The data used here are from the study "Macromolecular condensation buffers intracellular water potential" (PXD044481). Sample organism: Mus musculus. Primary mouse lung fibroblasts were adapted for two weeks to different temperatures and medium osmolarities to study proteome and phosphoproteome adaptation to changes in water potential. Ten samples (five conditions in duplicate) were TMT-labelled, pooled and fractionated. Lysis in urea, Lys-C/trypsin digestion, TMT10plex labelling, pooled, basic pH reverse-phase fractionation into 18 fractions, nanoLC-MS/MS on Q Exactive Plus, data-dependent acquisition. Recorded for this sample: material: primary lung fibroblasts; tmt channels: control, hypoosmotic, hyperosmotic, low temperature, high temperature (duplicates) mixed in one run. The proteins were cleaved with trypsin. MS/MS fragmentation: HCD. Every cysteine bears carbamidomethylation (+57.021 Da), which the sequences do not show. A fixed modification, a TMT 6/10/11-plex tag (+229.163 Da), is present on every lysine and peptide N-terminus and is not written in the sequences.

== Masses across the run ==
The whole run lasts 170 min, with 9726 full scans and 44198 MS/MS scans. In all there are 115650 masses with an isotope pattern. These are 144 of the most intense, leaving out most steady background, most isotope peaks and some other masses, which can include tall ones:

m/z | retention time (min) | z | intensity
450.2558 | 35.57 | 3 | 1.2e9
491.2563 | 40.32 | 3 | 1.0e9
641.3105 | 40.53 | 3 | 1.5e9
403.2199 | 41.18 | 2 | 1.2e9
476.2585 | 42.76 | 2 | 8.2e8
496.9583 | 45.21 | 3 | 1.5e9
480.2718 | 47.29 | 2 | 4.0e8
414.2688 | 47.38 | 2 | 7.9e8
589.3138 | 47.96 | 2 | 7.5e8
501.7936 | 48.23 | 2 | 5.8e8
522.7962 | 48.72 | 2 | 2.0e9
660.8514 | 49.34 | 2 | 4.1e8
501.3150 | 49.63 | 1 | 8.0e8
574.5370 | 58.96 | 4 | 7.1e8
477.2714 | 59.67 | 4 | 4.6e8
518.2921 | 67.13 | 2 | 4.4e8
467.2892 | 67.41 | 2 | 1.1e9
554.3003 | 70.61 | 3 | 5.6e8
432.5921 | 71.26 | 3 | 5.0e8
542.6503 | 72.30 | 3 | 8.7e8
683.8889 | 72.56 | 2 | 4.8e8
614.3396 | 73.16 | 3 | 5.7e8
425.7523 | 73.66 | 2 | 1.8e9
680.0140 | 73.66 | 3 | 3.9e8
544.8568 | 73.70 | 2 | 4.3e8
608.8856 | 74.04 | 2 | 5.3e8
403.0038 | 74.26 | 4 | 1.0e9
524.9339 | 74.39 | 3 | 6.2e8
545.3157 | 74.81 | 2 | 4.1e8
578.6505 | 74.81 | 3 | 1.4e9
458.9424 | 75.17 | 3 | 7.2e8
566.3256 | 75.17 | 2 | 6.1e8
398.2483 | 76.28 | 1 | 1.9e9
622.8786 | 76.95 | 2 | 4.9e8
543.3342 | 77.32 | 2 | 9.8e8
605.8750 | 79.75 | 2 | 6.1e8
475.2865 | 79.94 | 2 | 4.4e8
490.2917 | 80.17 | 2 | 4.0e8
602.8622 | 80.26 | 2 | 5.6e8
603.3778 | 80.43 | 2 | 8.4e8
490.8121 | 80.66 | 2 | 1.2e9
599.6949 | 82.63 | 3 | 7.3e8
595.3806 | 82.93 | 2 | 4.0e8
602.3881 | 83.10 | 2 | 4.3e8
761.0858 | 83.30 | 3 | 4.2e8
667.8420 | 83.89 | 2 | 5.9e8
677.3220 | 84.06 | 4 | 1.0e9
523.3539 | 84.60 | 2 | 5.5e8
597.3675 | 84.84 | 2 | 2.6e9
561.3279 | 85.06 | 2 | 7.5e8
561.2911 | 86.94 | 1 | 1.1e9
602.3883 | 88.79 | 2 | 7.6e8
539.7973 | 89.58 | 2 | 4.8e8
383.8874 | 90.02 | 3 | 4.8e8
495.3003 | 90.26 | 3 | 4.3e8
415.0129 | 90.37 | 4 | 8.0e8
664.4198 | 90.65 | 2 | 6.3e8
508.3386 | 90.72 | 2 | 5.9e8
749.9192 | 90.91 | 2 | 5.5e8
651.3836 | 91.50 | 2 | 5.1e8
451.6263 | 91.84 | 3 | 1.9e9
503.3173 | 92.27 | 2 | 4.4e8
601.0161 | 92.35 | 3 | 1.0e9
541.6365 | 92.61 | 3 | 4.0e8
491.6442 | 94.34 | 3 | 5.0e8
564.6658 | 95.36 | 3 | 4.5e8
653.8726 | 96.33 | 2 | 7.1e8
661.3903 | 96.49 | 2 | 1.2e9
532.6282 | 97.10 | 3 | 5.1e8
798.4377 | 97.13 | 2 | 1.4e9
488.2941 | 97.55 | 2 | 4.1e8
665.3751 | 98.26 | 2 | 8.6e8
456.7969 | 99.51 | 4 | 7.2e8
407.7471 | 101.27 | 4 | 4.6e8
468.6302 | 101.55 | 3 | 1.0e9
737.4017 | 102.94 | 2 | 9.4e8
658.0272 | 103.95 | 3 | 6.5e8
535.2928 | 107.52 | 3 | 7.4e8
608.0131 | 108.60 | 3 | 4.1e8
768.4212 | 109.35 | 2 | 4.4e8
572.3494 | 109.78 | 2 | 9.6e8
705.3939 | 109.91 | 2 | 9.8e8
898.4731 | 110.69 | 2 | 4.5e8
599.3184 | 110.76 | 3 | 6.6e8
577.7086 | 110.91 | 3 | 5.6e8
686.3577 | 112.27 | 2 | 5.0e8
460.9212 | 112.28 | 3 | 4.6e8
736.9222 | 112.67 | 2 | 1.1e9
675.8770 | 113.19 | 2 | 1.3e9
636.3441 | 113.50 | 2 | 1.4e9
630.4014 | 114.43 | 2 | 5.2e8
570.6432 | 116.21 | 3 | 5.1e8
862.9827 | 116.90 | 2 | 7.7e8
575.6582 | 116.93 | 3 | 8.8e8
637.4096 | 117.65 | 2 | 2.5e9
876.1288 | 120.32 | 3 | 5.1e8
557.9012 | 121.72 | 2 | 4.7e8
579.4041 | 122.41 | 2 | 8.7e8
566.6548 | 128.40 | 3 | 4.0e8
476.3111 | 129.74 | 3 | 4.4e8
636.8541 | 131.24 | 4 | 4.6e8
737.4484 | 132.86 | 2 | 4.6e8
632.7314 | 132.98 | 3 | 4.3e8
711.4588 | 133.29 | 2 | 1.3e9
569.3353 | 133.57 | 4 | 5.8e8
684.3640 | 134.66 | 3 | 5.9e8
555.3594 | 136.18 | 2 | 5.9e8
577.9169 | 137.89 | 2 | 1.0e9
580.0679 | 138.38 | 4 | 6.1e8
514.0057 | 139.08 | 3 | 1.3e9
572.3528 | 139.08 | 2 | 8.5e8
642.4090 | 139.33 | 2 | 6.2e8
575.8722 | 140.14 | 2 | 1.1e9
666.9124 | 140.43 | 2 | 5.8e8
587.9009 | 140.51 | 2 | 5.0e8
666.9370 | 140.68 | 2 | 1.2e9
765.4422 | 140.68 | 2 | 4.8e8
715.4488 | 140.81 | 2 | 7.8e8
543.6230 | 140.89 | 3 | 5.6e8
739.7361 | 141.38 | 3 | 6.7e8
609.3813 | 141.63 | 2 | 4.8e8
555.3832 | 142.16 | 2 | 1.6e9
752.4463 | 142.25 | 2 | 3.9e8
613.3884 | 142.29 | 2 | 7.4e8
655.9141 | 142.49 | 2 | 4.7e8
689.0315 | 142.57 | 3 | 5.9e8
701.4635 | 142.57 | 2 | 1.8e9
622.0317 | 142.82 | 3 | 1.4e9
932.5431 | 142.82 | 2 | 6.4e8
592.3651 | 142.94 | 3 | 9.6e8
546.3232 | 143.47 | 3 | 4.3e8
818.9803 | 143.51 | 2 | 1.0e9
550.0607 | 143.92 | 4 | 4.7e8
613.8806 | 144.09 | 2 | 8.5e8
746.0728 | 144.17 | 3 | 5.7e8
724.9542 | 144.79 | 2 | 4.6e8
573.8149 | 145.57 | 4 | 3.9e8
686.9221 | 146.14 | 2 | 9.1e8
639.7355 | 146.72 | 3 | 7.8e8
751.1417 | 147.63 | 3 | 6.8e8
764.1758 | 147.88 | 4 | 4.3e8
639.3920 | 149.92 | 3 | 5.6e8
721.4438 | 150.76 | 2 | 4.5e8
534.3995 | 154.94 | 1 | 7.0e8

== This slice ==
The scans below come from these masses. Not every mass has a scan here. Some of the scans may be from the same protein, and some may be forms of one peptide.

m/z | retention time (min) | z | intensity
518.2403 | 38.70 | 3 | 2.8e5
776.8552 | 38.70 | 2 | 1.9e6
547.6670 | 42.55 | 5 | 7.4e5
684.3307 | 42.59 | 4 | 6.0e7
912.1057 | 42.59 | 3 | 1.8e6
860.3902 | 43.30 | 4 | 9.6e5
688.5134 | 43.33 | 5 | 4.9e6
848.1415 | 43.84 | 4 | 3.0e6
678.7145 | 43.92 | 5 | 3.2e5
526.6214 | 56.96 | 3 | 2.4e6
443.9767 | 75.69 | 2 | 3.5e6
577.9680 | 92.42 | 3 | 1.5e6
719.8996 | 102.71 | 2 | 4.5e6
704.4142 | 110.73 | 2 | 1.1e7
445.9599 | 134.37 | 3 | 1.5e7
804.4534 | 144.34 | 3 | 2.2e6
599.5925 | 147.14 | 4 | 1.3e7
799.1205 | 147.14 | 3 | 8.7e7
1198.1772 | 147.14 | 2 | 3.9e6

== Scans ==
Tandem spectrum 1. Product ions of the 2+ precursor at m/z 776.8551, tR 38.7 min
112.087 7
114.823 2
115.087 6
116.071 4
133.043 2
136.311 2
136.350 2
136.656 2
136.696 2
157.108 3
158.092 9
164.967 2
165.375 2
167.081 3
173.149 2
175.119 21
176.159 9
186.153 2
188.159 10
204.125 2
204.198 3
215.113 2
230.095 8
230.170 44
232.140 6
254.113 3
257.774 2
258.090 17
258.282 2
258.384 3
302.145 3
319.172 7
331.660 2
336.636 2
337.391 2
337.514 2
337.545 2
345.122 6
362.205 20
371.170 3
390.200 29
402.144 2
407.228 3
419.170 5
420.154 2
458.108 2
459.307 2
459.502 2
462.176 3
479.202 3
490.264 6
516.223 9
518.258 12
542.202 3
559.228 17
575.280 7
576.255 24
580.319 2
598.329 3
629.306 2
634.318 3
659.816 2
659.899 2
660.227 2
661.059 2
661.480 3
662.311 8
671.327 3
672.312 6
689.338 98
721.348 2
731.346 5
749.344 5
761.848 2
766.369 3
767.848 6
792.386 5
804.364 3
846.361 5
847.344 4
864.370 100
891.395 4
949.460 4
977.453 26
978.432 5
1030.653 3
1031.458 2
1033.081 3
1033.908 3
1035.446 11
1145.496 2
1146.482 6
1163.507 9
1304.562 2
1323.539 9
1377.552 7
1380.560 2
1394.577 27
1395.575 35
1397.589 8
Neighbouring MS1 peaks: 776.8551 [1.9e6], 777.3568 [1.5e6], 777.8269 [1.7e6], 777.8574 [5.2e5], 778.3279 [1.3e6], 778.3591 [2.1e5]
ID: CQGSSDLPCSGR
Certainty: 99%
Peak identities: b6 864.370, y6 689.338, whole tag 230.170, b1 390.200, b7 977.453, y5 576.255, y1 175.119, a1 362.205, internal-PC 258.090, y5-NH3 559.228, b2 518.258, y10 1035.446, y1-NH3 158.092, y11 1163.507, internal-PC-CO 230.095, b4 662.311, R-NH3 immonium 112.087, y3 319.172, b3 575.280, y2 232.140, internal-PCS 345.122, y11-NH3 1146.482, y6-NH3 672.312, a2 490.264, p-H2O++ 767.848, b5 749.344, y9 978.432, b6-H2O 846.361, y8 891.395, b6-NH3 847.344, a7 949.460, y4-NH3 462.176, y1-H2O 157.108, y4 479.202, y3-NH3 302.145, a4 634.318, y6-H2O 671.327, y7 804.364, internal-PCSG 402.144, y2-NH3 215.113, a5 721.348, y11-H2O 1145.496, C(cam) immonium 133.043

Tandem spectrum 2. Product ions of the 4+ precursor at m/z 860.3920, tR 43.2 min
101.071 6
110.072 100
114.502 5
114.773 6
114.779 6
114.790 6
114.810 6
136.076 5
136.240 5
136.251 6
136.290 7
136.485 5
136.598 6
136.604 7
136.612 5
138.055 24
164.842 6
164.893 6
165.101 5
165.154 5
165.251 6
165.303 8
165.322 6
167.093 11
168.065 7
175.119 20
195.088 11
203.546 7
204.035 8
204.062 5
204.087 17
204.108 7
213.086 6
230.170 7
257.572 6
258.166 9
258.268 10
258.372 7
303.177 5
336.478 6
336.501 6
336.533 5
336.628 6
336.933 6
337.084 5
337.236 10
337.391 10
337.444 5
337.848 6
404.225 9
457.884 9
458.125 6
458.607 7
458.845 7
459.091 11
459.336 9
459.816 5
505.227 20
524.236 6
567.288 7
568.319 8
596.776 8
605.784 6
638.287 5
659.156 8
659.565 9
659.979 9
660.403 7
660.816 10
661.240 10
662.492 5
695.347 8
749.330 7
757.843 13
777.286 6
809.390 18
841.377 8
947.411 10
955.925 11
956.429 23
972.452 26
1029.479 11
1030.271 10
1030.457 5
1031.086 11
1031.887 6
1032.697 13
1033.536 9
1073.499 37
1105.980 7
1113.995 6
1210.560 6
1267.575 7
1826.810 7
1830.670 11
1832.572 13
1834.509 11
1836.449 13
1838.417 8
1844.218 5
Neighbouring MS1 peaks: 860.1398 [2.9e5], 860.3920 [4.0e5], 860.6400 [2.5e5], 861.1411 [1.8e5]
ID: CDNCRRPGAAEPSPDGTTGHTYNQYTQR
Certainty: 90%
Peak identities: H immonium 110.072, y8 1073.499, y7 972.452, b2 505.227, y1 175.119, y6 809.390, y3 404.225, y5 695.347, y9-H2O++ 596.776, whole tag 230.170, y4 567.288, y10 1267.575, y9 1210.560, y9++ 605.784, Q immonium 101.071, b15+++ 638.287, y2 303.177, Y immonium 136.076

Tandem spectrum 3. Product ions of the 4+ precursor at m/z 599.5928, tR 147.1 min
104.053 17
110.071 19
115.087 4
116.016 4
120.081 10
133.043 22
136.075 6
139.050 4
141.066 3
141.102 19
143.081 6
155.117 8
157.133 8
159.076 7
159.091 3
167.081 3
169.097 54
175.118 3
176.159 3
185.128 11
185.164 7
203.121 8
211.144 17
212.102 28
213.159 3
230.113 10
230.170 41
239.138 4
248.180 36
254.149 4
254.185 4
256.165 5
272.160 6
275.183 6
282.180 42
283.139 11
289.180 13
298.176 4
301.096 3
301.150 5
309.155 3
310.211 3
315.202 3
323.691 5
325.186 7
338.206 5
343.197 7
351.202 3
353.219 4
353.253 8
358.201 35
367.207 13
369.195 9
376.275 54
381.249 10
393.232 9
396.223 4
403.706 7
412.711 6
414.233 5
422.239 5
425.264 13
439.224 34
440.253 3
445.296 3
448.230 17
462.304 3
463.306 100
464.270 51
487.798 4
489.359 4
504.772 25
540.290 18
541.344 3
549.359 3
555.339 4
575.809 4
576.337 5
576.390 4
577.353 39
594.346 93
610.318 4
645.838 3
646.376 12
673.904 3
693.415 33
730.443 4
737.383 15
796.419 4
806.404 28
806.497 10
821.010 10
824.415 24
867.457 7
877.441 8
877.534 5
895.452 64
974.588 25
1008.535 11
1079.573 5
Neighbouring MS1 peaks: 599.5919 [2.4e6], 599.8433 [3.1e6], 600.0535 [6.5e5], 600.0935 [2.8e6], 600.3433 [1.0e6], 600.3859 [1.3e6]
ID: YAICSALAASALPALVMSK
Certainty: 99%
Peak identities: y2 463.306, y3 594.346, b6 895.452, y1 376.275, internal-PA 169.097, b2 464.270, internal-ALP 282.180, whole tag 230.170, b3 577.353, y4 693.415, internal-AAS-H2O 212.102, b5-H2O 806.404, y7 974.588, b5 824.415, C(cam) immonium 133.043, internal-PA-CO 141.102, internal-LP 211.144, M immonium 104.053, b4 737.383, b7 1008.535, internal-AI 185.128, internal-PALV 381.249, y5 806.497, internal-AAS 230.113, b1 393.232, internal-AI-CO 157.133, b6-H2O 877.441, a6 867.457, internal-SA 159.076, internal-LV-CO 185.164, internal-SALA 343.197, internal-AA 143.081, Y immonium 136.075, internal-SAL 272.160, b8 1079.573, internal-AASA 301.150, y4-H2O++ 338.206, y6 877.534, internal-ALA 256.165, y3-H2O 576.337, y7++ 487.798, internal-AA-CO 115.087, internal-SAL-H2O 254.149, internal-ALPA 353.219, a5 796.419, a3 549.359, internal-LV 213.159, y2-H2O 445.296, internal-SA-H2O 141.066

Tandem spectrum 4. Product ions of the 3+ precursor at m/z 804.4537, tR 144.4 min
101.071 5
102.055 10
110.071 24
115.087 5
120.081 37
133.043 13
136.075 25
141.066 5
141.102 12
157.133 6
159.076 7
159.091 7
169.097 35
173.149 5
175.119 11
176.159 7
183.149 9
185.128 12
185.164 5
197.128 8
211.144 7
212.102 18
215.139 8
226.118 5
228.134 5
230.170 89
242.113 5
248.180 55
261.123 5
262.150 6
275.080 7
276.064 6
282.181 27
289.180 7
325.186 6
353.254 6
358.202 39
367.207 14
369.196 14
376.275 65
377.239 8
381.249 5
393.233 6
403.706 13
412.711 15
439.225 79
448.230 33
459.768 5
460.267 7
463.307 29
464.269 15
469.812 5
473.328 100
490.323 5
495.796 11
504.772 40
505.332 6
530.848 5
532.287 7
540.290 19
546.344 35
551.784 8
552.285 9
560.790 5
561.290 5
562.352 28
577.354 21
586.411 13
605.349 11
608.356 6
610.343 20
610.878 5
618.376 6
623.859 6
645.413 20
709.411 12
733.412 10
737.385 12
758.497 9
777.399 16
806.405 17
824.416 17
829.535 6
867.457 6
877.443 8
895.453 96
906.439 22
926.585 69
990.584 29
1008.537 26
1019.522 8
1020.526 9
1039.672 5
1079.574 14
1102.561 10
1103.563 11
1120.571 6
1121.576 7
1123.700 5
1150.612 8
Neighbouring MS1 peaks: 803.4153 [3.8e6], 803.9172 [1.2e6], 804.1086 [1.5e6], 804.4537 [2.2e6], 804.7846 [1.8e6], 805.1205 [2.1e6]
Relative to scan 3, the neutral mass is about 16.00 Da heavier. The peaks in common include scan 3's b3, b4, b5, b6, b7, b8, y1 and y2. Moved by the same mass, divided by the ion's charge: that scan's y3 to 610.343, y4 to 709.411, y7 to 990.584, y7++ to 495.796.
ID: YAICSALAASALPALVM(+15.99)SK
Certainty: 99%
Peak identities: b6 895.453, whole tag 230.170, y7-CH4SO 926.585, y1 376.275, y3-CH4SO 546.344, y7 990.584, y2 463.307, internal-ALP 282.181, b7 1008.537, Y immonium 136.075, b3 577.354, y3 610.343, y4-CH4SO 645.413, b5-H2O 806.405, b5 824.416, b2 464.269, b8 1079.574, C(cam) immonium 133.043, y4 709.411, b4 737.385, y7++ 495.796, y5-CH4SO 758.497, b6-H2O 877.443, b9 1150.612, y6-CH4SO 829.535, a6 867.457, b1 393.233, internal-PALV 381.249, y8-CH4SO 1039.672

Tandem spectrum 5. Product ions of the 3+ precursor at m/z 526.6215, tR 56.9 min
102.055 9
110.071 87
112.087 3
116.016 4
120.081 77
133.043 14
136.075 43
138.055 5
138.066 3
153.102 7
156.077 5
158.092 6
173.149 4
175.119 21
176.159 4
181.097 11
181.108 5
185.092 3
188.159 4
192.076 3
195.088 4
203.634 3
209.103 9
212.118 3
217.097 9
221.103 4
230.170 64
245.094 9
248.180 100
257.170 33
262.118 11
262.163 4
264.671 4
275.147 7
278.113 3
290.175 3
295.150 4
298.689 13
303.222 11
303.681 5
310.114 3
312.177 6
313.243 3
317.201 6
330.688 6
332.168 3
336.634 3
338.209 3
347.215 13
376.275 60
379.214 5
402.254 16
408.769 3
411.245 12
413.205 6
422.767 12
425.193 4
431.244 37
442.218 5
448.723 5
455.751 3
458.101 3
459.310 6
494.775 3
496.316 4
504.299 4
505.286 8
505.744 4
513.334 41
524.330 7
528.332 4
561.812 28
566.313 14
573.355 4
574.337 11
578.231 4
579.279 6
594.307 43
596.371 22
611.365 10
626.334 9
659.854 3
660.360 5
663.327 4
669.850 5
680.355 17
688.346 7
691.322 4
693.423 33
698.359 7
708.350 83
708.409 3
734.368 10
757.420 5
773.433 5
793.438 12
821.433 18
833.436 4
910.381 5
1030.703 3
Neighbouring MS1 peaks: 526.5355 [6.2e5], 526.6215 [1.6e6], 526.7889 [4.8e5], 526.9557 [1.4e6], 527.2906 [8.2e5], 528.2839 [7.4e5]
ID: SNYNLPM(+15.99)HK
Certainty: 99%
Peak identities: H immonium 110.071, b4 708.350, whole tag 230.170, y1 376.275, Y immonium 136.075, b3 594.307, y2 513.334, b2 431.244, y2++ 257.170, y4-CH4SO 693.423, y3-CH4SO 596.371, b5 821.433, a4 680.355, a3 566.313, y4-CH4SO++ 347.215, y3-CH4SO++ 298.689, a5 793.438, p-CH4SO+++ 505.286, b1 317.201, y3++ 330.688, y4++ 379.214, y4 757.420, b4-NH3 691.322

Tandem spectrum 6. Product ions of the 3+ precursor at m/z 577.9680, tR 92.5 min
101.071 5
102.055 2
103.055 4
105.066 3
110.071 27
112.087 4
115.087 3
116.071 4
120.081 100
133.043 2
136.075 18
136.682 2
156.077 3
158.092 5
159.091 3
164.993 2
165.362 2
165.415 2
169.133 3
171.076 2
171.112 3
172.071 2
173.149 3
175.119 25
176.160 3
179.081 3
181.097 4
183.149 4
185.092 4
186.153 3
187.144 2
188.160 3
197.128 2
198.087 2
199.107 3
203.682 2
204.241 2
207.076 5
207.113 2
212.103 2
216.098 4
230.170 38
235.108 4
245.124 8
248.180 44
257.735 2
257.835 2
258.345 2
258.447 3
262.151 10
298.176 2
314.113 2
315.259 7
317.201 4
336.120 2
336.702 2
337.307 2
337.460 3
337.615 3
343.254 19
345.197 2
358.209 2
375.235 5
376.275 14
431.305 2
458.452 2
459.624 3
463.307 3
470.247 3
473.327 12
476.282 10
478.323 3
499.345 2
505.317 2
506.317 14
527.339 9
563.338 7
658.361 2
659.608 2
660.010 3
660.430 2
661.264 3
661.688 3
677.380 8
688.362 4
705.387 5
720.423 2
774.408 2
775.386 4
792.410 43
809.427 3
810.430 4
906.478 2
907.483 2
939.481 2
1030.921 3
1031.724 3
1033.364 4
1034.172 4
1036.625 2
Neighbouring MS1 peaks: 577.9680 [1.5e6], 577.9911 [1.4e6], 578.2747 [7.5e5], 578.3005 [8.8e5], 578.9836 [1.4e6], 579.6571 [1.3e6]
ID: LYGNDFSQTTISR picked at isotope +1
Certainty: 99%
Peak identities: F immonium 120.081, b5 792.410, whole tag 230.170, y1 175.119, b1 343.254, Y immonium 136.075, b2 506.317, y2 262.151, y4 476.282, y2-NH3 245.124, b4 677.380, a1 315.259, b3 563.338, y3 375.235, y1-NH3 158.092, Q immonium 101.071, y6 705.387, internal-SQ 216.098, b5-NH3 775.386, internal-FS 235.108, R-NH3 immonium 112.087, y6-NH3 688.362, y8++ 470.247, a2 478.323, internal-GN 172.071, b6 939.481, internal-SQ-H2O 198.087, internal-FS-CO 207.113, y3-NH3 358.209

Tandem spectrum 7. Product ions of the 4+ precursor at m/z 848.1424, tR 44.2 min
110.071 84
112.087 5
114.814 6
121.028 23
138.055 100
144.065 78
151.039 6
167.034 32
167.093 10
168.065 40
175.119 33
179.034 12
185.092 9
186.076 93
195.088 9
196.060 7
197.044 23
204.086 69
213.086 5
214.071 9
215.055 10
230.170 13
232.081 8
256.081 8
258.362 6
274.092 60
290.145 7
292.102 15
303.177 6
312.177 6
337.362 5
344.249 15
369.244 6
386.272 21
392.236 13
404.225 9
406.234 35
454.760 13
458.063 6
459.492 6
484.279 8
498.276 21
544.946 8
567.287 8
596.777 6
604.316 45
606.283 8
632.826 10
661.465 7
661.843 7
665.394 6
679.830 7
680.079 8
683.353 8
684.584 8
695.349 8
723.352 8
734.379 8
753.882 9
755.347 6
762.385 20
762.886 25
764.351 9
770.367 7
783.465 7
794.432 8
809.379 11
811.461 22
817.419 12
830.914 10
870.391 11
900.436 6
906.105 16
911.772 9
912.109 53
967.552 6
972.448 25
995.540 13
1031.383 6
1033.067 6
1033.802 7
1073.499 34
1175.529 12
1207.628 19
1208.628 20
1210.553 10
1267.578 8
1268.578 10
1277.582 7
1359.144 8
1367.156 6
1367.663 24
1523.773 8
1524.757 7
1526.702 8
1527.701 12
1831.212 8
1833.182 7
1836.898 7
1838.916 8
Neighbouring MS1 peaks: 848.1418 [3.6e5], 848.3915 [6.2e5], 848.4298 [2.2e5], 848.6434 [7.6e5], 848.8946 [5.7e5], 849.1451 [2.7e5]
ID: RPGAAEPSPDGTTGHTYNQYTQR with O-linked sugar of composition HexNAc1Hex1NeuAc1 (+656.228 Da); the site is not settled
Certainty: 90%
Peak identities: ox HexNAc fragment 138.055, ox HexNAc-H2O 186.076, H immonium 110.071, ox HexNAc fragment 144.065, ox HexNAc 204.086, ox NeuAc-H2O 274.092, b10++ 604.316, ox HexNAc-2H2O 168.065, b6++ 406.234, y8 1073.499, y1 175.119, y7 972.448, b14++ M+1 762.886, b6 811.461, b1 386.272, b8++ 498.276, b14++ 762.385, b10 M+1 1208.628, b10 1207.628, ox NeuAc 292.102, b8 995.540, b7++ 454.760, whole tag 230.170, y13 M+1 1527.701, internal-GH-CO 167.093, y10 M+1 1268.578, y9 1210.553, b15++ 830.914, b11++ 632.826, Y0+++ 911.772, y3 404.225, internal-GH 195.088, internal-PS 185.092, y4 567.287, y5 695.349, y10 1267.578, b6-NH3 794.432, b14 1523.773, y13 1526.702, b12++ 683.353, a6 783.465, b5-NH3 665.394, a8 967.552, Y0++ 1367.156, y9-H2O++ 596.777, y2 303.177, R-NH3 immonium 112.087, internal-PD 213.086

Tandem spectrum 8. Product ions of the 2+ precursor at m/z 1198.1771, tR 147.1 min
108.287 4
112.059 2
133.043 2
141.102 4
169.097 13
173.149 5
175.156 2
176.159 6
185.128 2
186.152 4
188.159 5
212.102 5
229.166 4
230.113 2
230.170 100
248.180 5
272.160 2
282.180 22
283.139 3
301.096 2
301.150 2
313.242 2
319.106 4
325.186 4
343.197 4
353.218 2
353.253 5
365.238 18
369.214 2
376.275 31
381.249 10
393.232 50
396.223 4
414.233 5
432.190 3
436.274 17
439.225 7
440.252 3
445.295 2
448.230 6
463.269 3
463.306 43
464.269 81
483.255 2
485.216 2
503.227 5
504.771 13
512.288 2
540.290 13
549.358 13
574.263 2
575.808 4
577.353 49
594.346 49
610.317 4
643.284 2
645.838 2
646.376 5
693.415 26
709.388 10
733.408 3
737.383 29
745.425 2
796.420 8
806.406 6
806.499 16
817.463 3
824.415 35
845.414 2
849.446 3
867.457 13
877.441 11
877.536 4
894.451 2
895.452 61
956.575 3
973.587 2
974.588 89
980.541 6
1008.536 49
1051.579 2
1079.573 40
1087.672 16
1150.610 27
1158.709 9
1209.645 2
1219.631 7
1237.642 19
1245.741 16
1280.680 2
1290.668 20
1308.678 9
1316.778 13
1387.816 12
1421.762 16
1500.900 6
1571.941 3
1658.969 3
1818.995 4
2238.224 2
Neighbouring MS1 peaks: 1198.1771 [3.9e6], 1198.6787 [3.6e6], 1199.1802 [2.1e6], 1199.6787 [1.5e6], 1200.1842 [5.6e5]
The same neutral mass as scan 3, at another charge and at about the same time. Recurring here: scan 3's b8, y1, y2, y3, y4, y5, y6 and y7.
ID: YAICSALAASALPALVMSK
Certainty: 99%
Peak identities: whole tag 230.170, y7 974.588, b2 464.269, b6 895.452, b1 393.232, b7 1008.536, y3 594.346, b3 577.353, y2 463.306, b8 1079.573, b5 824.415, y1 376.275, b4 737.383, b9 1150.610, y4 693.415, internal-ALP 282.180, b11-H2O 1290.668, b10 1237.642, a1 365.238, a2 436.274, b12 1421.762, y5 806.499, y8 1087.672, y10 1245.741, a3 549.358, internal-PA 169.097, y11 1316.778, a6 867.457, y12 1387.816, b6-H2O 877.441, a4 709.388, internal-PALV 381.249, y9 1158.709, b11 1308.678, a5 796.420, b10-H2O 1219.631, a7 980.541, b5-H2O 806.406, y13 1500.900, internal-AAS-H2O 212.102, internal-CSA 319.106, y16 1818.995, y6 877.536, internal-SALA 343.197, internal-PA-CO 141.102, y15 1658.969, y7-H2O 956.575, internal-AICS 432.190, y14 1571.941, internal-SAL 272.160, internal-AAS 230.113, internal-CSA-H2O 301.096, a10 1209.645, C(cam) immonium 133.043, a11 1280.680, internal-AI 185.128, internal-PALVM 512.288, internal-AASA 301.150, internal-SALP 369.214, a8 1051.579, internal-ALPA 353.218, y2-H2O 445.295

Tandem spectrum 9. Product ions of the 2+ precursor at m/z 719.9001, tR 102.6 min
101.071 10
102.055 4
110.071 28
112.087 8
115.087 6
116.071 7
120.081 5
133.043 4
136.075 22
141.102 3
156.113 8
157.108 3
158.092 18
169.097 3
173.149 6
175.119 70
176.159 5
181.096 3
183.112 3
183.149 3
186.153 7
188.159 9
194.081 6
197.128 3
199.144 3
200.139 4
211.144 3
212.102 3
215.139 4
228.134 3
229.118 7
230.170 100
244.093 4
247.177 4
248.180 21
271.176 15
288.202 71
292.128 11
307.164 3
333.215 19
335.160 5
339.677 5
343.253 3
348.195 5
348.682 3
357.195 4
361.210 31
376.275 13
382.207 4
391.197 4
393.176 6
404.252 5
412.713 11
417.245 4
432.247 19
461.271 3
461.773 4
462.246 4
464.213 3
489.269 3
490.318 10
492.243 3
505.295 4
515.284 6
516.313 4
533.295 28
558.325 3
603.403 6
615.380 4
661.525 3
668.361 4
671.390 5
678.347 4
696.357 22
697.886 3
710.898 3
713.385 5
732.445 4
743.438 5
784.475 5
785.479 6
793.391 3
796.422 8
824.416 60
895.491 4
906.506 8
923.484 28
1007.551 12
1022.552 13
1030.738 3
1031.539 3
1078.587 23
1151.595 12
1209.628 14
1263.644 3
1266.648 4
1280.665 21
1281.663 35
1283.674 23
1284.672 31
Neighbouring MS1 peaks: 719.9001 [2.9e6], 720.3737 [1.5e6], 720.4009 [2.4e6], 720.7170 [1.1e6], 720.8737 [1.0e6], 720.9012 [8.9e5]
ID: MATYQVVELR
Certainty: 99%
Peak identities: whole tag 230.170, y2 288.202, y1 175.119, b5 824.416, b1 361.210, b3 533.295, b6 923.484, y9 1078.587, Y immonium 136.075, b4 696.357, b2 432.247, a1 333.215, y1-NH3 158.092, y2-NH3 271.176, b7 1022.552, b8 1151.595, y8 1007.551, internal-YQ 292.128, Q immonium 101.071, a5 796.422, R-NH3 immonium 112.087, y7 906.506, internal-VE 229.118, internal-TYQ 393.176, b3-H2O 515.284, y6 743.438, a2 404.252, y4 516.313, y3 417.245, a4 668.361, E immonium 102.055, y5 615.380, internal-QV-CO 200.139, b4-H2O 678.347, a6 895.491, internal-YQV 391.197, a3 505.295, y1-H2O 157.108, internal-TYQV 492.243, internal-QV 228.134, internal-ATYQ 464.213, p-H2O++ 710.898, internal-VV 199.144

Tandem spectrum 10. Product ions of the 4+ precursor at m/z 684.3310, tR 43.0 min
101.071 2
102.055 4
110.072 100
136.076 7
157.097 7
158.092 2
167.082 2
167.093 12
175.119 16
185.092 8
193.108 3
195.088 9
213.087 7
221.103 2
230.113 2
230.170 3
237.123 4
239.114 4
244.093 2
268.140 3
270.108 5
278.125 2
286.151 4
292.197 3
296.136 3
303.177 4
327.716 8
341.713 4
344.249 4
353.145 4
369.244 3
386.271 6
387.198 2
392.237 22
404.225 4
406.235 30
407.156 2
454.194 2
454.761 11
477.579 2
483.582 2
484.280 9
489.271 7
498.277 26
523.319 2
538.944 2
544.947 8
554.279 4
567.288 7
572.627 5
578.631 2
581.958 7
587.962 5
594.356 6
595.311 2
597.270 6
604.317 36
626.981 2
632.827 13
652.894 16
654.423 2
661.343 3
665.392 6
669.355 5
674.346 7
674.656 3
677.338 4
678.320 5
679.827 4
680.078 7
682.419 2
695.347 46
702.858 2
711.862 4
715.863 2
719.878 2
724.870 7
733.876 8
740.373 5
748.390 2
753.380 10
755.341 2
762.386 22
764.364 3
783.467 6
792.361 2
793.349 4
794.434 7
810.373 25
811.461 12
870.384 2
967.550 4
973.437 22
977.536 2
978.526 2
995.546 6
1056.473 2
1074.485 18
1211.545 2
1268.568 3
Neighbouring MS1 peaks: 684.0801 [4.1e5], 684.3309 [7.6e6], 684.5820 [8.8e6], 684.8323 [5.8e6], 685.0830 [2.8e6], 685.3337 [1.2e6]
Compared with scan 2, this peptide measures about 704.24 Da lighter. The peaks in common include that scan's y1, y2, y3, y4 and y5.
ID: RPGAAEPSPDGTTGHTYN(+0.98)QYTQR
Certainty: 99%
Peak identities: H immonium 110.072, y5 695.347, b10++ 604.317, b6++ 406.235, b8++ 498.277, y6 810.373, b14++ 762.386, y7 973.437, y8 1074.485, y1 175.119, b11++ 632.827, b6 811.461, internal-GH-CO 167.093, b7++ 454.761, b14-H2O++ 753.380, internal-GH 195.088, internal-PS 185.092, b13++ 733.876, b12-H2O++ 674.346, Y immonium 136.076, b8-H2O++ 489.271, b6-NH3 794.434, y4 567.288, internal-PD 213.087, internal-PS-CO 157.097, p-NH3++++ 680.078, b13-H2O++ 724.870, b1 386.271, b8 995.546, b4-NH3 594.356, a6 783.467, y9-H2O++ 597.270, b5-NH3 665.392, b16+++ 587.962, internal-PDG 270.108, y5-NH3 678.320, p-H2O++++ 679.827, internal-HT 239.114, y2-NH3 286.151, b15+++ 554.279, E immonium 102.055, y3 404.225, y6-NH3 793.349, y5-H2O 677.338, a8 967.550, b5++ 341.713, y2 303.177, internal-TGH 296.136, whole tag 230.170, y10 1268.568, y3-NH3 387.198, y8-H2O 1056.473, y1-NH3 158.092, internal-TQ 230.113, internal-PS-H2O 167.082, b5 682.419, b10-H2O++ 595.311, internal-N(+0.98)Q 244.093, a5 654.423, Q immonium 101.071, y9 1211.545, b3-NH3 523.319, y15++ 870.384, internal-TGH-H2O 278.125, b8-NH3 978.526, y6-H2O 792.361, internal-PSPDG 454.194, internal-HT-H2O 221.103, b8-H2O 977.536, y13-H2O++ 755.341, internal-YN(+0.98)Q 407.156

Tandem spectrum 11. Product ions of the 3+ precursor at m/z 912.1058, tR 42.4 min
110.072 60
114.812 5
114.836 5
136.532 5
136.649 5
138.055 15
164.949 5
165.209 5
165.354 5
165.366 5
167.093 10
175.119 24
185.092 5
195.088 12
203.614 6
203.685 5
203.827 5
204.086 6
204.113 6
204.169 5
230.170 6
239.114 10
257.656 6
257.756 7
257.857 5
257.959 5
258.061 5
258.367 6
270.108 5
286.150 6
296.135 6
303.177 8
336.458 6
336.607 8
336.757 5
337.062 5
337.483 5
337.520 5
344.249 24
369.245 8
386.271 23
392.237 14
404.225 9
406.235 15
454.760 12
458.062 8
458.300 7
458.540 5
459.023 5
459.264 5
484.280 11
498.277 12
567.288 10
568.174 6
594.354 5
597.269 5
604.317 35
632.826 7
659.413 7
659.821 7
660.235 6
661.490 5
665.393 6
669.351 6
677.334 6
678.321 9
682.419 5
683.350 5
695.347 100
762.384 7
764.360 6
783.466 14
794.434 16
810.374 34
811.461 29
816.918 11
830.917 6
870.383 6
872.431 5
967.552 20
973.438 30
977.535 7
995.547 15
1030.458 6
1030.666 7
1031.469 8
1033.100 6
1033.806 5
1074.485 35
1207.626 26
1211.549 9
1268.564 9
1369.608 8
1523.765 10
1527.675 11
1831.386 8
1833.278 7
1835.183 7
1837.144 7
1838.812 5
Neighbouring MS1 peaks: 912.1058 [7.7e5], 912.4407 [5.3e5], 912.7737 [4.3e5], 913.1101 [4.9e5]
Same neutral mass as scan 10, in a different charge state. Recurring here: scan 10's y4, y5, y6, y7, y8, y9, y10 and y15++.
ID: RPGAAEPSPDGTTGHTYN(+0.98)QYTQR
Certainty: 99%
Peak identities: y5 695.347, H immonium 110.072, b10++ 604.317, y8 1074.485, y6 810.374, y7 973.438, b6 811.461, b10 1207.626, y1 175.119, b1 386.271, a8 967.552, b6-NH3 794.434, b8 995.547, b6++ 406.235, a6 783.466, b8++ 498.277, internal-GH 195.088, b7++ 454.760, y13 1527.675, y4 567.288, internal-HT 239.114, internal-GH-CO 167.093, b14 1523.765, y3 404.225, y10 1268.564, y9 1211.549, y5-NH3 678.321, y11 1369.608, y2 303.177, b14++ 762.384, b8-H2O 977.535, b11++ 632.826, b15++ 830.917, y5-H2O 677.334, y2-NH3 286.150, internal-TGH 296.135, y15++ 870.383, whole tag 230.170, b5-NH3 665.393, internal-PDG 270.108, b16-H2O++ 872.431, y9-H2O++ 597.269, b12++ 683.350, b5 682.419, b4-NH3 594.354, internal-PS 185.092

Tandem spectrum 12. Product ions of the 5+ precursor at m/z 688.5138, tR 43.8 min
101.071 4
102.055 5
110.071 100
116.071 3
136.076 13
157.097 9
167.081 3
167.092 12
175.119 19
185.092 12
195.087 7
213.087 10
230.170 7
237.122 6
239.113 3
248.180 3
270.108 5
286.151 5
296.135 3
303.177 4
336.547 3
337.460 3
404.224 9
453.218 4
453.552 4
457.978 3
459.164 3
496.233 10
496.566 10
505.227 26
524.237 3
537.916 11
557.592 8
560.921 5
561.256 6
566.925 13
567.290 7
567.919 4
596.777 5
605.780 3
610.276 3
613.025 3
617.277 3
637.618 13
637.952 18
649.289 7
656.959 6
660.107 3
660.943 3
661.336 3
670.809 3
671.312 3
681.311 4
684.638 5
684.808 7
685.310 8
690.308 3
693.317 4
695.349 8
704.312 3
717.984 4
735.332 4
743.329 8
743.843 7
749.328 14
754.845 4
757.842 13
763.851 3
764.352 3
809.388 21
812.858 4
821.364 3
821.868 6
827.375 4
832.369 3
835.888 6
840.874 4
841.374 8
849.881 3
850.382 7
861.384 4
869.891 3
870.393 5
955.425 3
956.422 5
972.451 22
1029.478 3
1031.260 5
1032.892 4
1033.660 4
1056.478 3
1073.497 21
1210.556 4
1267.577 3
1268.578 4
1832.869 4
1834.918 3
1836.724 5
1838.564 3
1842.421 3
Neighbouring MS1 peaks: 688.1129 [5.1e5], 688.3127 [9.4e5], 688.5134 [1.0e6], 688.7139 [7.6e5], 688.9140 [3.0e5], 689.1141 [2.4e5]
Same neutral mass as scan 2, in a different charge state. Recurring here: scan 2's y4, y5, y6, y7, y8, y9, y9++ and y10.
ID: CDNCRRPGAAEPSPDGTTGHTYNQYTQR
Certainty: 99%
Peak identities: H immonium 110.071, b2 505.227, y7 972.451, y8 1073.497, y6 809.388, y1 175.119, Y immonium 136.076, internal-GH-CO 167.092, internal-PS 185.092, internal-PD 213.087, internal-PS-CO 157.097, y3 404.224, y5 695.349, y4 567.290, whole tag 230.170, internal-GH 195.087, y14++ M+1 821.868, internal-PDG 270.108, y18+++ 684.638, E immonium 102.055, y9-H2O++ 596.777, y2-NH3 286.151, y15++ M+1 870.393, y14-NH3++ 812.858, Q immonium 101.071, y13-H2O++ 754.845, y9 1210.556, y15-NH3++ 861.384, y2 303.177, y10 M+1 1268.578, y7-NH3 955.425, y8-NH3 1056.478, y14++ 821.364, y9++ 605.780, y15++ 869.891, internal-PS-H2O 167.081, y13++ M+1 764.352, internal-TGH 296.135, y13++ 763.851, y10 1267.577, internal-HT 239.113

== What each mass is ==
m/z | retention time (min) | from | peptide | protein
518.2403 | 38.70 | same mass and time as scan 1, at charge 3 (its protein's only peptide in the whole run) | CQGSSDLPCSGR | Itgbl1 (rests on one peptide)
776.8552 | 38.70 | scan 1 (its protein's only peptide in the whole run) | CQGSSDLPCSGR | Itgbl1 (rests on one peptide)
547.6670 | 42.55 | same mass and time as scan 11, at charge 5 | RPGAAEPSPDGTTGHTYN(+0.98)QYTQR | Fn1
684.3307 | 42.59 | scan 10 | RPGAAEPSPDGTTGHTYN(+0.98)QYTQR | Fn1
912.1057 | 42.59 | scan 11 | RPGAAEPSPDGTTGHTYN(+0.98)QYTQR | Fn1
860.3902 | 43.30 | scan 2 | CDNCRRPGAAEPSPDGTTGHTYNQYTQR | Fn1
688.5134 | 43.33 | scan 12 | CDNCRRPGAAEPSPDGTTGHTYNQYTQR | Fn1
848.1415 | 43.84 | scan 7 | RPGAAEPSPDGTTGHTYNQYTQR plus O-linked sugar of composition HexNAc1Hex1NeuAc1 (+656.228 Da), site not determined | Fn1
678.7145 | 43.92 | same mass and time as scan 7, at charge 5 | RPGAAEPSPDGTTGHTYNQYTQR with O-linked sugar of composition HexNAc1Hex1NeuAc1 (+656.228 Da) (unlocalised) | Fn1
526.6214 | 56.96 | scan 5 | SNYNLPM(+15.99)HK | Rpl4
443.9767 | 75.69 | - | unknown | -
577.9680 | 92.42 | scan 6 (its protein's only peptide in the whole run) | LYGNDFSQTTISR picked at isotope +1 | Pou2f1 (or a close relative) (rests on one peptide)
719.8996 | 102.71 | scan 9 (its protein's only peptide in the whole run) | MATYQVVELR | Sun2 (rests on one peptide)
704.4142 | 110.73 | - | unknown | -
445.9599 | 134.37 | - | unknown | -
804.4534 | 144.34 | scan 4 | YAICSALAASALPALVM(+15.99)SK | Rpl4
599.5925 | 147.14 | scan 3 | YAICSALAASALPALVMSK | Rpl4
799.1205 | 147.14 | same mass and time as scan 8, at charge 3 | YAICSALAASALPALVMSK | Rpl4
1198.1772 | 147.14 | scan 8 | YAICSALAASALPALVMSK | Rpl4

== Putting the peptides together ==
- Scans 2, 7, 10, 11 and 12: 2 peptides of Fibronectin (Fn1, P11276). These scans cover residues 2420-2447 of its 2477 residues.
- Scans 3, 4, 5 and 8: 2 peptides of Large ribosomal subunit protein uL4 (Rpl4, Q9D8E6). These scans cover residues 122-140 and 275-283 of its 419 residues.